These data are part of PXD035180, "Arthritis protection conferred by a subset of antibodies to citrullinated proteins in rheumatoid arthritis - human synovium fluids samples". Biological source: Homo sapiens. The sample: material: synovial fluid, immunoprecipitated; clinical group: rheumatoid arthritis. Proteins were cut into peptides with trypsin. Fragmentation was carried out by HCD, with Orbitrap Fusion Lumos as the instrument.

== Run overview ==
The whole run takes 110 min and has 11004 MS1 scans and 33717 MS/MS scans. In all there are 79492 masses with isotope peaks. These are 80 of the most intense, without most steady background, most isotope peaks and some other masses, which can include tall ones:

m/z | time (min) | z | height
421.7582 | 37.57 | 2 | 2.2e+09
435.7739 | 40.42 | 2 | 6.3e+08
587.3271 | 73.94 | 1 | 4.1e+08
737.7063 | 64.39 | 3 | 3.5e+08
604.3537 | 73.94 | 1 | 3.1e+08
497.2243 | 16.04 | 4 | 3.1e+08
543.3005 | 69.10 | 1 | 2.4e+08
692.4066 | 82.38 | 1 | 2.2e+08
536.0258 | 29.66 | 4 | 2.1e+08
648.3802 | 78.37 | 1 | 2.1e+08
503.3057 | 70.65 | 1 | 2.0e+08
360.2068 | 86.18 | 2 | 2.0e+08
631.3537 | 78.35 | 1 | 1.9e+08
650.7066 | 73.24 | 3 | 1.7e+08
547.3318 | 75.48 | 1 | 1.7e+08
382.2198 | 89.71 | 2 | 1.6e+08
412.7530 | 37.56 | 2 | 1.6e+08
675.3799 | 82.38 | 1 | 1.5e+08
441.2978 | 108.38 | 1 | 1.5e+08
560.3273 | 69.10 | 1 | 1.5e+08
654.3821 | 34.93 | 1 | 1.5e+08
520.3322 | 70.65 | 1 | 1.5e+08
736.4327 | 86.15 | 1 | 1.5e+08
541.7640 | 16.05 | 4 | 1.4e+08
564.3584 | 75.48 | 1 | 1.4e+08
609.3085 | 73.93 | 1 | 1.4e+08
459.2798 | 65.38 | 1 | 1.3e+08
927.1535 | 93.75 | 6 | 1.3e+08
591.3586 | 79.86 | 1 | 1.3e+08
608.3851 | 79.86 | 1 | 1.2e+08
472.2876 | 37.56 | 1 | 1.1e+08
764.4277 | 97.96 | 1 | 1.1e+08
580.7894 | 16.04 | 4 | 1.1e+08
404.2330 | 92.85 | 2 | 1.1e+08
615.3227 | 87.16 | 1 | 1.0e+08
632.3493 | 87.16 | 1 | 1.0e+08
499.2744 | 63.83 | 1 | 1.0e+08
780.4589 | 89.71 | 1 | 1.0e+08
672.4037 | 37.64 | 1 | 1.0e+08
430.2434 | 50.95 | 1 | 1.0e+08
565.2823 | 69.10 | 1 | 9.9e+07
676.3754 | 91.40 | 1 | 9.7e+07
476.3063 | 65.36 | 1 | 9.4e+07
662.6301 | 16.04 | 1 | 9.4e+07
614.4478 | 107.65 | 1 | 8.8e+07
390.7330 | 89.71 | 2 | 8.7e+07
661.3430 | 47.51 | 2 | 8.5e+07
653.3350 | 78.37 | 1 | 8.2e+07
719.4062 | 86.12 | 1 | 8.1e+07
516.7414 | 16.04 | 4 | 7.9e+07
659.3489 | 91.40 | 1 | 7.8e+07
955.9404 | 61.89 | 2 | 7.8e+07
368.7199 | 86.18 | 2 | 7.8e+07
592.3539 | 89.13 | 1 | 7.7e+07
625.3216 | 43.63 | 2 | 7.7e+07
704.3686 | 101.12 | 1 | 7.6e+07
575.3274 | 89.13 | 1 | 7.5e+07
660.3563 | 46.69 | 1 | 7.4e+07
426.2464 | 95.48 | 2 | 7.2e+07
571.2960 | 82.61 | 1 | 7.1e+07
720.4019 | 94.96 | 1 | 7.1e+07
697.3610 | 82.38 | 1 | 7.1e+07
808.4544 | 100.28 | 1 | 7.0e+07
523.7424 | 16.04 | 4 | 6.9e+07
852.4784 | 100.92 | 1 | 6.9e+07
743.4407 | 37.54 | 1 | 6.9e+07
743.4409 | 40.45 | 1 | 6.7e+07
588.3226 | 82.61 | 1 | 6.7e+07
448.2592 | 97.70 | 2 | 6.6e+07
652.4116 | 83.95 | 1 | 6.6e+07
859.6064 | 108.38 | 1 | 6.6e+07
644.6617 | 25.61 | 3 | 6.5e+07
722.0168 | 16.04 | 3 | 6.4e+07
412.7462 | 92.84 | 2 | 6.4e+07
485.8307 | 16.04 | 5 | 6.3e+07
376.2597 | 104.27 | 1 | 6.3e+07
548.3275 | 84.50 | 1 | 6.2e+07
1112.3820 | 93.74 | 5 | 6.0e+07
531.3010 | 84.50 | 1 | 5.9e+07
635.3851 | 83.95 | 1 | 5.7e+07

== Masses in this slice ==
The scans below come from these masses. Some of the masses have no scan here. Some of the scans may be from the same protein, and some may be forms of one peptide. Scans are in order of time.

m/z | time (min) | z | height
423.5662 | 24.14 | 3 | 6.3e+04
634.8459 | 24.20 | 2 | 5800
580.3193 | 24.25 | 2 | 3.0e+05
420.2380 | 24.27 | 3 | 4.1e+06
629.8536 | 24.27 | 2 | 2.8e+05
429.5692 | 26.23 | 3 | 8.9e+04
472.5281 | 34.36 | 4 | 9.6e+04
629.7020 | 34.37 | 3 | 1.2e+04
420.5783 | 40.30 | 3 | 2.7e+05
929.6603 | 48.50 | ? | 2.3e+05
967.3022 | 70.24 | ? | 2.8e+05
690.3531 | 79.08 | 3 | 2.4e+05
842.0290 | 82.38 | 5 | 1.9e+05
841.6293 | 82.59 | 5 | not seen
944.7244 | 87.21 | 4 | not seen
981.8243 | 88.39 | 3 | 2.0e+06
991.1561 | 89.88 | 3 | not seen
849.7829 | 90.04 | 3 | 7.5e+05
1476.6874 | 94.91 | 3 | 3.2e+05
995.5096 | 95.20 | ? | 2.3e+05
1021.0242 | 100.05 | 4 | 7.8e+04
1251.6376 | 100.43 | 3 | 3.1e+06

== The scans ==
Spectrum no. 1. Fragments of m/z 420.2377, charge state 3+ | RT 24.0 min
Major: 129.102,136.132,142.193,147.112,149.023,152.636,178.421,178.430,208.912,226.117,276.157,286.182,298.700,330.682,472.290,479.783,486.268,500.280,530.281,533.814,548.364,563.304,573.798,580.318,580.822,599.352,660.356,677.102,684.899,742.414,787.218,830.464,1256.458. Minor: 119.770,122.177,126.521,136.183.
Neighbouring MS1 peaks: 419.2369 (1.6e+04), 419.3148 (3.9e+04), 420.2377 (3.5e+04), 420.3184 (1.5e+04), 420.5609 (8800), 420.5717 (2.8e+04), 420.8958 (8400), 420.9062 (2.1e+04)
ID: VSNKGLPSSIEK [high, 99%]
Source protein: Immunoglobulin heavy constant gamma 4 (IGHG4, P01861)
Fragment assignments:
y1 +K	147.112
y2 +E	276.157
y5 +SSI	563.304
y6 +P	660.356
y6^2	330.682
y8 +GL	830.464
y9^2 +K	479.783
y11^2 +SN	580.318
b5	486.268
b6 +L	599.352
y1-H2O	129.102

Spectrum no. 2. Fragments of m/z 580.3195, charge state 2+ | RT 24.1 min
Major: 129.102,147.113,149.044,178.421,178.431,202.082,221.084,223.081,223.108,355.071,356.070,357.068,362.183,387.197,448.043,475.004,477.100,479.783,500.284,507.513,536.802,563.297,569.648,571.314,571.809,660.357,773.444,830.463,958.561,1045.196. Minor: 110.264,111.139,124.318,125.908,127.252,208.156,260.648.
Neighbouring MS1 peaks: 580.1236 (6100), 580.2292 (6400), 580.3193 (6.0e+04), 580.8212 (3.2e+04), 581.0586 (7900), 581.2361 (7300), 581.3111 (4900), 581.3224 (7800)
Against scan 1, this peptide measures about 99.07 Da lighter. The two peak together, so the shorter may have broken off the longer in the ion source. The peaks in common include scan 1's y1, y5, y6, y8 and y9^2. Moved by the same mass: that scan's b5 to 387.197 (b4 here), b6 to 500.284 (b5 here).
ID: SNKGLPSSIEK [high, 99%]
Source protein: Immunoglobulin heavy constant gamma 4 (IGHG4, P01861)
Fragment assignments:
y1 +K	147.113
y5	563.297
y6 +P	660.357
y7 +L	773.444
y8 +G	830.463
y9 +K	958.561
y9^2	479.783
y10^2 +N	536.802
b2 +SN	202.082
b4 +KG	387.197
b5 +L	500.284
y1-H2O	129.102
p-H2O^2	571.314
p-NH3^2	571.809

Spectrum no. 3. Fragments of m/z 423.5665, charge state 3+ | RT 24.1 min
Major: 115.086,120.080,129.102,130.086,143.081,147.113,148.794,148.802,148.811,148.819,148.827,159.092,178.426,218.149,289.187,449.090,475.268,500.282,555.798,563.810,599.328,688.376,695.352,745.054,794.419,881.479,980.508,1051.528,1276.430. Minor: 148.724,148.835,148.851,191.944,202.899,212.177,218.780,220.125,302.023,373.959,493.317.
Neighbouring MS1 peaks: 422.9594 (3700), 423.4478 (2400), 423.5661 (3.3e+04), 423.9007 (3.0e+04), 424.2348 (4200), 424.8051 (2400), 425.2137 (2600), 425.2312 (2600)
ID: AAQRGPGGVWAAK [high, 99%]
Source protein: Serum amyloid A-4 protein (SAA4, P35542)
Fragment assignments:
y1 +K	147.113
y2 +A	218.149
y3 +A	289.187
y4 +W	475.268
y7 +GGV	688.376
y11^2	563.810
y12^2 +A	599.328
b2 +AA	143.081
b8	695.352
b9 +V	794.419
b10 +W	980.508
b11 +A	1051.528
y1-H2O	129.102
y1-NH3	130.086
a2	115.086
immonium W	159.092

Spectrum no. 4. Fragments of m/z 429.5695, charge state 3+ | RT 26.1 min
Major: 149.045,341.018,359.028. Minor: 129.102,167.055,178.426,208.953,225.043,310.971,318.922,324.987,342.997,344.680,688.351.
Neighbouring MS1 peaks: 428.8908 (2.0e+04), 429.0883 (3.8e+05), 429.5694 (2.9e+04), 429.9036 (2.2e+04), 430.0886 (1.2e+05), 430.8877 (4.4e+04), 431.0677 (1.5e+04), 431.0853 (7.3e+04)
ID: VSNKGLPS(fo)SIEK [very low, 20%] / VSNKGLPSS(fo)IEK [very low, 20%]
Source protein: Immunoglobulin heavy constant gamma 4 (IGHG4, P01861), if the peptide is right
Fragment assignments for the leading candidate:
y6	688.351
y6^2	344.680
y1-H2O	129.102

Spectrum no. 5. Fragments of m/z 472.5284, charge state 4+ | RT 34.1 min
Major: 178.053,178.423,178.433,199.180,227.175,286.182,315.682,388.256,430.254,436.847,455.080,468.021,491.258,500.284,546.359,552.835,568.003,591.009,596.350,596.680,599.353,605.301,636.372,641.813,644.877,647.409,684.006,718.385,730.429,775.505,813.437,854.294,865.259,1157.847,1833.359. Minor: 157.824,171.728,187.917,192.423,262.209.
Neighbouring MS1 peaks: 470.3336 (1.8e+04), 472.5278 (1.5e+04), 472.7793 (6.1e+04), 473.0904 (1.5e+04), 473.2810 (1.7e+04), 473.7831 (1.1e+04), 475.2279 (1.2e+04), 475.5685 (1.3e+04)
Relative to scan 1, the neutral mass is about 628.39 Da heavier. Recurring here: that scan's b6. Shifted by that mass, divided by the ion's charge: that scan's y1 to 775.505 (y7 here), y6^2 to 644.877 (y12^2 here).
ID: VSNKGLPSSIEKTISKAK [fairly high, 90%]
Source protein: Immunoglobulin heavy constant gamma 4 (IGHG4, P01861)
Fragment assignments:
y5	546.359
y6 +T	647.409
y7 +K	775.505
y7^2	388.256
y10^2 +SIE	552.835
y11^2 +S	596.350
y12^2 +P	644.877
y12^3	430.254
y17^3	596.680
b6	599.353

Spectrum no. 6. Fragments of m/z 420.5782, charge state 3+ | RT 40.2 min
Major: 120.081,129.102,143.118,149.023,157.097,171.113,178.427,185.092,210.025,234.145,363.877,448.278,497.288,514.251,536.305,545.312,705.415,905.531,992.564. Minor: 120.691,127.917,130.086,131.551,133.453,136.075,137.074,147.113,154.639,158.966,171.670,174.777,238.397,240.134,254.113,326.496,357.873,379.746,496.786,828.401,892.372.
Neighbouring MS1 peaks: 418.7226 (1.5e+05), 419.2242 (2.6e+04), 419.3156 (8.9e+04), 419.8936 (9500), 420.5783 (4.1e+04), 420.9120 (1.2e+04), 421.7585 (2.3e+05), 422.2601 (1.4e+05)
ID: GLPSSIEKTISK [high, 99%]
Source protein: Immunoglobulin heavy constant gamma 4 (IGHG4, P01861)
Fragment assignments:
y1 +K	147.113
y2 +S	234.145
y4 +TI	448.278
y6 +EK	705.415
y8 +SI	905.531
y9 +S	992.564
y9^2	496.786
y10^2 +P	545.312
y10^3	363.877
b2 +GL	171.113
y1-H2O	129.102
y1-NH3	130.086
y10-H2O^2	536.305
a2	143.118
PS-CO internal	157.097
PS internal	185.092
PSSIE internal	514.251

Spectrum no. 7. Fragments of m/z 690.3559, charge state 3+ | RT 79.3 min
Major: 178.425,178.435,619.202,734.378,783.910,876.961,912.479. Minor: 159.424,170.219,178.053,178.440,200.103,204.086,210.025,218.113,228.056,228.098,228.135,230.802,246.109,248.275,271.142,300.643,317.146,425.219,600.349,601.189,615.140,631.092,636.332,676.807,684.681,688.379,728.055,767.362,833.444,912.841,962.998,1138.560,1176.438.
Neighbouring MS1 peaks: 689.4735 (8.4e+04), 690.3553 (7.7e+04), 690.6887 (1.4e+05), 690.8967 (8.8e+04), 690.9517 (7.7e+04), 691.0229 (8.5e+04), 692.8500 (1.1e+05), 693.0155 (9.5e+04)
ID: SGTASVVCLLNNFYPREAK [fairly high, 90%]
Source protein: Immunoglobulin kappa light chain (P0DOX7) (or a close relative)
Fragment assignments:
y5	600.349
y9	1138.560
y12^2 +CLL	734.378
y13^2 +V	783.910
y14^2 +V	833.444
y15^2 +S	876.961
y16^2 +A	912.479
y17^2 +T	962.998
b3 +SGT	246.109
b4 +A	317.146
b3-H2O	228.098
a3	218.113
p-NH3^3	684.681

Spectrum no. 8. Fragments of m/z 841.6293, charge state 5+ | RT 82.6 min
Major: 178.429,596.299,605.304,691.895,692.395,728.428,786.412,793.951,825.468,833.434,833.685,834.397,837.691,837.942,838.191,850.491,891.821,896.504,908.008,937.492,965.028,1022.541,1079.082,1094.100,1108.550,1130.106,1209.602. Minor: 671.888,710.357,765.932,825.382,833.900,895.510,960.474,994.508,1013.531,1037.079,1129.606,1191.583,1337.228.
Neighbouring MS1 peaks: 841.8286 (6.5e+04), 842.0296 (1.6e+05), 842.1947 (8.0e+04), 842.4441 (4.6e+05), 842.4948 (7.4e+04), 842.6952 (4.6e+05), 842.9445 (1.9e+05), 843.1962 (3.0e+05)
ID: VESKYGPPC(cam)PSC(cam)PAPEFLGGPSVFLFPPKPKDTLMISR as its M+1 isotope [low, 60%]
Source protein: Immunoglobulin heavy constant gamma 4 (IGHG4, P01861), if the peptide is right
Fragment assignments:
y12^2	691.895
y15^2 +FLF	895.510
y18^2 +PSV	1037.079
y20^2 +GG	1094.100
y24^2	1337.228
y24^3	891.821
y12^2 M+1	692.395

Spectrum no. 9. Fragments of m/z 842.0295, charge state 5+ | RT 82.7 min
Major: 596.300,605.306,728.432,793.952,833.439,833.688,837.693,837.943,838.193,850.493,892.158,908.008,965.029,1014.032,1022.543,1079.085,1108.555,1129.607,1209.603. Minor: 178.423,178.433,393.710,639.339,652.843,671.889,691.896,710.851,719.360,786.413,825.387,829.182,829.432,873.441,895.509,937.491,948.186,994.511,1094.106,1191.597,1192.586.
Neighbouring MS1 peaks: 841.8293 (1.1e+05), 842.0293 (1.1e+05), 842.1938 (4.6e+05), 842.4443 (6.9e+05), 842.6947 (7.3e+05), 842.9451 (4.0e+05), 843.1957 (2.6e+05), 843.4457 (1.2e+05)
ID: VESKYGPPC(cam)PSC(cam)PAPEFLGGPSVFLFPPKPKDTLMISR as its M+3 isotope [low, 50%]
Source protein: Immunoglobulin heavy constant gamma 4 (IGHG4, P01861), if the peptide is right
Fragment assignments:
y12^2	691.896
y15^2 +FLF	895.509
y20^2	1094.106

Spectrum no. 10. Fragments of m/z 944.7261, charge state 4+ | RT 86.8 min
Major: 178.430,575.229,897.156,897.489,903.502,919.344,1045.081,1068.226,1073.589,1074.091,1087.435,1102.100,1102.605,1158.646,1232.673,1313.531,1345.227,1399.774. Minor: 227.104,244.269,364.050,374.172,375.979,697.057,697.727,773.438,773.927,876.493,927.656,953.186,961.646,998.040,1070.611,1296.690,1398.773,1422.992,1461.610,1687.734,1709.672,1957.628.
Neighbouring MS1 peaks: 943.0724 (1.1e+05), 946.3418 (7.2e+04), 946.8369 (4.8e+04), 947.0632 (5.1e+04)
ID: YGPPC(cam)PSC(cam)PAPEFLGGPSVFLFPPKPKDTLM(ox)ISR [fairly high, 90%]
Source protein: Immunoglobulin heavy constant gamma 4 (IGHG4, P01861)
Fragment assignments:
y12	1398.773
y13^2 +F	773.438
y15^2 +FL	903.502
y18^2 +PSV	1045.081
y18^3	697.057
y19^2 +G	1073.589
y20^2 +G	1102.100
y21^2 +L	1158.646
y23^2 +EF	1296.690
y24^2 +P	1345.227
y24^3	897.156
y26^3 +PA	953.186
b5	575.229
b8 +PSC(cam)	919.344
b10 +PA	1087.435
b12 +PE	1313.531
b16	1687.734
PE internal	227.104
PEF internal	374.172
y24^3 M+1	897.489
y19^2 M+1	1074.091
y20^2 M+1	1102.605
y12 M+1	1399.774

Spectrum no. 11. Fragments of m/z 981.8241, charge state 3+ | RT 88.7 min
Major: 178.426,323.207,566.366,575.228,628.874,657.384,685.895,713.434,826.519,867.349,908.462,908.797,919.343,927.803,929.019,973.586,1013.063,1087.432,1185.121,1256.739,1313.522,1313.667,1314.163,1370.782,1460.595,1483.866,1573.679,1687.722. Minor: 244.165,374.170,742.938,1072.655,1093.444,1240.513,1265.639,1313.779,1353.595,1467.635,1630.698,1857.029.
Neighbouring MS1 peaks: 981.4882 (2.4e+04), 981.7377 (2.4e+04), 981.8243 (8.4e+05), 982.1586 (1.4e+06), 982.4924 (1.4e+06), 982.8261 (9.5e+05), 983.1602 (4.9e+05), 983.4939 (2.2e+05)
Relative to scan 10, this peptide measures about 832.42 Da lighter. Shared peaks include that scan's b5, b8, b10, b12 and b16. Shifted by that mass, divided by the ion's charge: scan 10's y18^2 to 628.874 (y11^2 here), y19^2 to 657.384 (y12^2 here), y20^2 to 685.895 (y13^2 here), y24^2 to 929.019 (y17^2 here).
ID: YGPPC(cam)PSC(cam)PAPEFLGGPSVFLFPPKPK [high, 99%]
Source protein: Immunoglobulin heavy constant gamma 4 (IGHG4, P01861)
Fragment assignments:
y2 +PK	244.165
y5 +PPK	566.366
y6 +F	713.434
y7 +L	826.519
y8 +F	973.586
y9 +V	1072.655
y11 +PS	1256.739
y11^2	628.874
y12^2 +G	657.384
y13 +G	1370.782
y13^2	685.895
y14 +L	1483.866
y17 +PEF	1857.029
y17^2	929.019
y19^2 +PA	1013.063
y22^2 +PSC(cam)	1185.121
y24^2 +PC(cam)	1313.667
y25^3 +P	908.462
b5	575.228
b8 +PSC(cam)	919.343
b10 +PA	1087.432
b12 +PE	1313.522
b13 +F	1460.595
b14 +L	1573.679
b15 +G	1630.698
b16 +G	1687.722
PPK internal	323.207
PEF internal	374.170
y25^3 M+1	908.797
y24^2 M+1	1314.163

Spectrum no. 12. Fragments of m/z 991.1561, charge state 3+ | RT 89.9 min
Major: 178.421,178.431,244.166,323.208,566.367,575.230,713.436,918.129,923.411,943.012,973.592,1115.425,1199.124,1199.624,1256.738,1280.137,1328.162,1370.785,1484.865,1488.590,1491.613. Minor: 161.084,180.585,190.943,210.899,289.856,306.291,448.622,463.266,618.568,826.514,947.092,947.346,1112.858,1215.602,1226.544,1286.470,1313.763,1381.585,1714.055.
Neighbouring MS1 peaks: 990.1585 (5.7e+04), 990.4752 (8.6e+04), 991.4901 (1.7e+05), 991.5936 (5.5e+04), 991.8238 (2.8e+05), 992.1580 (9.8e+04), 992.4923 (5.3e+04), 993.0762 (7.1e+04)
ID: YGPPC(cam)PS(fo)C(cam)PAPEFLGGPSVFLFPPKPK [very low, 35%]
Source protein: Immunoglobulin heavy constant gamma 4 (IGHG4, P01861), if the peptide is right
Fragment assignments:
y2 +PK	244.166
y5 +PPK	566.367
y6 +F	713.436
y7 +L	826.514
y8 +F	973.592
y11 +PSV	1256.738
y12 +G	1313.763
y13 +G	1370.785
y22^2	1199.124
b5	575.230
b8 +PS(fo)C(cam)	947.346
b10 +PA	1115.425
b13 +PEF	1488.590
PPK internal	323.208
y22^2 M+1	1199.624

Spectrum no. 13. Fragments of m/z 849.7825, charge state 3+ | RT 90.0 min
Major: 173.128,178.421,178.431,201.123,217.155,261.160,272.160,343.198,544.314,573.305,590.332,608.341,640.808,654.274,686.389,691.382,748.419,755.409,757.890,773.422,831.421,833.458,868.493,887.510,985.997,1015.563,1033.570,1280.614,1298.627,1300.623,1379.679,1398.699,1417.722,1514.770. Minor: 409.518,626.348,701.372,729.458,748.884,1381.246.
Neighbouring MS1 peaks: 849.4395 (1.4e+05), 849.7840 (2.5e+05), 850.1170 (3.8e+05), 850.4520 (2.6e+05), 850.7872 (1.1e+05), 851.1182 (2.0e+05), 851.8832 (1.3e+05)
ID: TVAAPSVFIFPPSDEQLKSGTASVV [fairly high, 90%]
Source protein: Immunoglobulin kappa light chain (P0DOX7) (or a close relative)
Fragment assignments:
y2 +VV	217.155
y8	748.419
y14	1417.722
y15 +P	1514.770
y15^2	757.890
y16^2 +F	831.421
b2 +TV	201.123
b3 +A	272.160
b4 +A	343.198
b7 +PSV	626.348
b8 +F	773.422
b10 +IF	1033.570
y15-H2O^2	748.884
b7-H2O	608.341
b8-H2O	755.409
b9-H2O	868.493
b10-H2O	1015.563
a2	173.128
FI internal	261.160
PSVFI internal	544.314
PPSDEQ internal	654.274
PSVFIF internal	691.382

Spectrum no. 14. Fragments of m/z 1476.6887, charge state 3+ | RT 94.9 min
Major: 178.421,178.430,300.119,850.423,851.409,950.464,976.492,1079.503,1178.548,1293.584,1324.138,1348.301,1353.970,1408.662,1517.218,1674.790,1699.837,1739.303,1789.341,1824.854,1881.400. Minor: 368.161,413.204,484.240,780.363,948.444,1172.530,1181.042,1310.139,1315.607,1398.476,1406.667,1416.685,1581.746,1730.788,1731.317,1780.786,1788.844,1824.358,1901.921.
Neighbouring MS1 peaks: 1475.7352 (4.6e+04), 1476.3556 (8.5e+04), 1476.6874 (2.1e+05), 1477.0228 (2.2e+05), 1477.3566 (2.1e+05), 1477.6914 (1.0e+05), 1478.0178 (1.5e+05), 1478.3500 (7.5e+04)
ID: GFYPSDIAVEWESNGQPENNYKTTPPVLDSDGSFFLYSR as its M+1 isotope [fairly high, 90%]
Source protein: Immunoglobulin heavy constant gamma 4 (IGHG4, P01861)
Fragment assignments:
y8	976.492
y10 +SD	1178.548
y11 +D	1293.584
y12 +L	1406.667
y15 +PPV	1699.837
y15^2	850.423
y17 +TT	1901.921
y23^2	1324.138
y25^2 +GQ	1416.685
y27^2 +SN	1517.218
y28^2 +E	1581.746
y29^2 +W	1674.790
y30^2 +E	1739.303
y31^2 +V	1788.844
y32^2 +A	1824.358
y36^3	1353.970
b3 +GFY	368.161
b7	780.363
b8 +A	851.409
b9 +V	950.464
b10 +E	1079.503
b16	1780.786
y23-NH3^2	1315.607
y30-NH3^2	1730.788
b33-H2O^2	1789.341
PSD internal	300.119
PSDI internal	413.204
PSDIA internal	484.240
y32^2 M+1	1824.854

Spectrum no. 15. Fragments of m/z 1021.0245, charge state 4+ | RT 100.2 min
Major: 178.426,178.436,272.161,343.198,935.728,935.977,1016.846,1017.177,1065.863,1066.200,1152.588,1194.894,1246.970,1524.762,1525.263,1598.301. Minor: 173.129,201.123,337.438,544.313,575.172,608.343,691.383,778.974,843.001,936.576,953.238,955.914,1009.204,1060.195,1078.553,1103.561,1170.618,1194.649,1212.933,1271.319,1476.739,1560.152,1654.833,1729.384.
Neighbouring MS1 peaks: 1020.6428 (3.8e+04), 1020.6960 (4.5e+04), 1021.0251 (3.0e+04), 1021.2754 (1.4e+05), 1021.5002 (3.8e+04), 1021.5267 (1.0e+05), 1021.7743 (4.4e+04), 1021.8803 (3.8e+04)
ID: TVAAPSVFIFPPSDEQLKS(fo)GTASVVC(cam)LLNNFYPREAK [very low, 10%] / TVAAPSVFIFPPSDEQLKSGTAS(fo)VVC(cam)LLNNFYPREAK [very low, 10%] / TVAAPSVFIFPPS(fo)DEQLKSGTASVVC(cam)LLNNFYPREAK [very low, 10%] / TVAAPSVFIFPPSDEQLKSGT(fo)ASVVC(cam)LLNNFYPREAK [very low, 5%]
Source protein: Immunoglobulin kappa light chain (P0DOX7) (or a close relative), if the peptide is right
Fragment assignments for the leading candidate:
y12	1524.762
y27^3	1016.846
y28^2 +F	1598.301
y28^3	1065.863
y29^2 +I	1654.833
y29^3	1103.561
y30^3 +F	1152.588
y33^3 +PSV	1246.970
y34^4 +A	953.238
b2 +TV	201.123
b3 +A	272.161
b4 +A	343.198
b7-H2O	608.343
a2	173.129
PSVFI internal	544.313
PSVFIF internal	691.383
y27^3 M+1	1017.177
y28^3 M+1	1066.200

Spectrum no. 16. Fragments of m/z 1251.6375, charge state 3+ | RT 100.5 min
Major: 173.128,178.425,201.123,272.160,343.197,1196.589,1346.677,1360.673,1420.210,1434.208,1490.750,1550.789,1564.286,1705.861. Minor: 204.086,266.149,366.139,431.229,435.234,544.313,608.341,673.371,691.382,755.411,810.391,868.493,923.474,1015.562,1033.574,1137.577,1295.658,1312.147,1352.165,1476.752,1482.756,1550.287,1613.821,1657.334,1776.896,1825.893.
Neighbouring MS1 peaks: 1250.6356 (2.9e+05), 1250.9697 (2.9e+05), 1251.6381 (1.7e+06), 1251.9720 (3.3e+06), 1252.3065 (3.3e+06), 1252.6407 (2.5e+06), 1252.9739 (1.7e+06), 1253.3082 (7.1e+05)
ID: TVAAPSVFIFPPSDEQLKS(fo)GTASVVC(cam)LLNNFYPR [very low, 15%] / TVAAPSVFIFPPSDEQLKSGTAS(fo)VVC(cam)LLNNFYPR [very low, 15%] / TVAAPSVFIFPPSDEQLKSGT(fo)ASVVC(cam)LLNNFYPR [very low, 10%]
Source protein: Immunoglobulin kappa light chain (P0DOX7) (or a close relative), if the peptide is right
Fragment assignments for the leading candidate:
y3 +YPR	435.234
y6 +NNF	810.391
y7 +L	923.474
y9 +C(cam)L	1196.589
y10 +V	1295.658
y16	1825.893
y23^2	1312.147
y24^2 +P	1360.673
y25^2 +F	1434.208
y26^2 +I	1490.750
y27^2 +F	1564.286
y28^2 +V	1613.821
y29^2 +S	1657.334
y30^2 +P	1705.861
y32^2 +AA	1776.896
b2 +TV	201.123
b3 +A	272.160
b4 +A	343.197
b10	1033.574
y24-NH3^2	1352.165
b7-H2O	608.341
b8-H2O	755.411
b9-H2O	868.493
b10-H2O	1015.562
a2	173.128
PSVF internal	431.229
PSVFI internal	544.313
PSVFIF internal	691.382

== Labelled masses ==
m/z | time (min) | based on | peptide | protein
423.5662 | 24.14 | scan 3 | AAQRGPGGVWAAK | SAA4
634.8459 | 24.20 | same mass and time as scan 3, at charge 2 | AAQRGPGGVWAAK | SAA4
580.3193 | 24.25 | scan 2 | SNKGLPSSIEK | IGHG4
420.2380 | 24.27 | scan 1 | VSNKGLPSSIEK | IGHG4
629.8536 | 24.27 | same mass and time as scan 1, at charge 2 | VSNKGLPSSIEK | IGHG4
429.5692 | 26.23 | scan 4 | VSNKGLPS(fo)SIEK (only a guess) | IGHG4, if the peptide is right
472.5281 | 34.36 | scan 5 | VSNKGLPSSIEKTISKAK | IGHG4
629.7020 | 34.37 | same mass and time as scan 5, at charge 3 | VSNKGLPSSIEKTISKAK | IGHG4
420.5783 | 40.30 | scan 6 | GLPSSIEKTISK | IGHG4
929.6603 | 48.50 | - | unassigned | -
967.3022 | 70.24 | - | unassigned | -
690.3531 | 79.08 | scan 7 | SGTASVVCLLNNFYPREAK | Immunoglobulin kappa light chain (P0DOX7) (or a close relative)
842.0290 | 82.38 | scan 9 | VESKYGPPC(cam)PSC(cam)PAPEFLGGPSVFLFPPKPKDTLMISR as its M+3 isotope (uncertain) | IGHG4, if the peptide is right
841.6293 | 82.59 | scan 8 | VESKYGPPC(cam)PSC(cam)PAPEFLGGPSVFLFPPKPKDTLMISR as its M+1 isotope (uncertain) | IGHG4, if the peptide is right
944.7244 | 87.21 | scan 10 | YGPPC(cam)PSC(cam)PAPEFLGGPSVFLFPPKPKDTLM(ox)ISR | IGHG4
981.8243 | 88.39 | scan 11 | YGPPC(cam)PSC(cam)PAPEFLGGPSVFLFPPKPK | IGHG4
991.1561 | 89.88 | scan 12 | YGPPC(cam)PS(fo)C(cam)PAPEFLGGPSVFLFPPKPK (only a guess) | IGHG4, if the peptide is right
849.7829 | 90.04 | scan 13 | TVAAPSVFIFPPSDEQLKSGTASVV | Immunoglobulin kappa light chain (P0DOX7) (or a close relative)
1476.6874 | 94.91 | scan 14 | GFYPSDIAVEWESNGQPENNYKTTPPVLDSDGSFFLYSR as its M+1 isotope | IGHG4
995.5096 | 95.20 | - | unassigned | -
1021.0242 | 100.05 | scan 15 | TVAAPSVFIFPPSDEQLKS(fo)GTASVVC(cam)LLNNFYPREAK (only a guess) | Immunoglobulin kappa light chain (P0DOX7) (or a close relative), if the peptide is right
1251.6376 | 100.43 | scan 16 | TVAAPSVFIFPPSDEQLKS(fo)GTASVVC(cam)LLNNFYPR (only a guess) | Immunoglobulin kappa light chain (P0DOX7) (or a close relative), if the peptide is right

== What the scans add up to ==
- Scans 1, 2, 5, 6, 10, 11 and 14: 7 peptides of Immunoglobulin heavy constant gamma 4 (IGHG4, P01861). These scans cover residues 102-135, 203-220 and 251-289 of its 396 residues. Scans 4, 8, 9 and 12 may belong here too.
- Scans 7 and 13: 2 peptides of Immunoglobulin kappa light chain (P0DOX7). These scans cover residues 109-145 of its 214 residues. Each could also come from a close relative. Scans 15 and 16 may belong here too.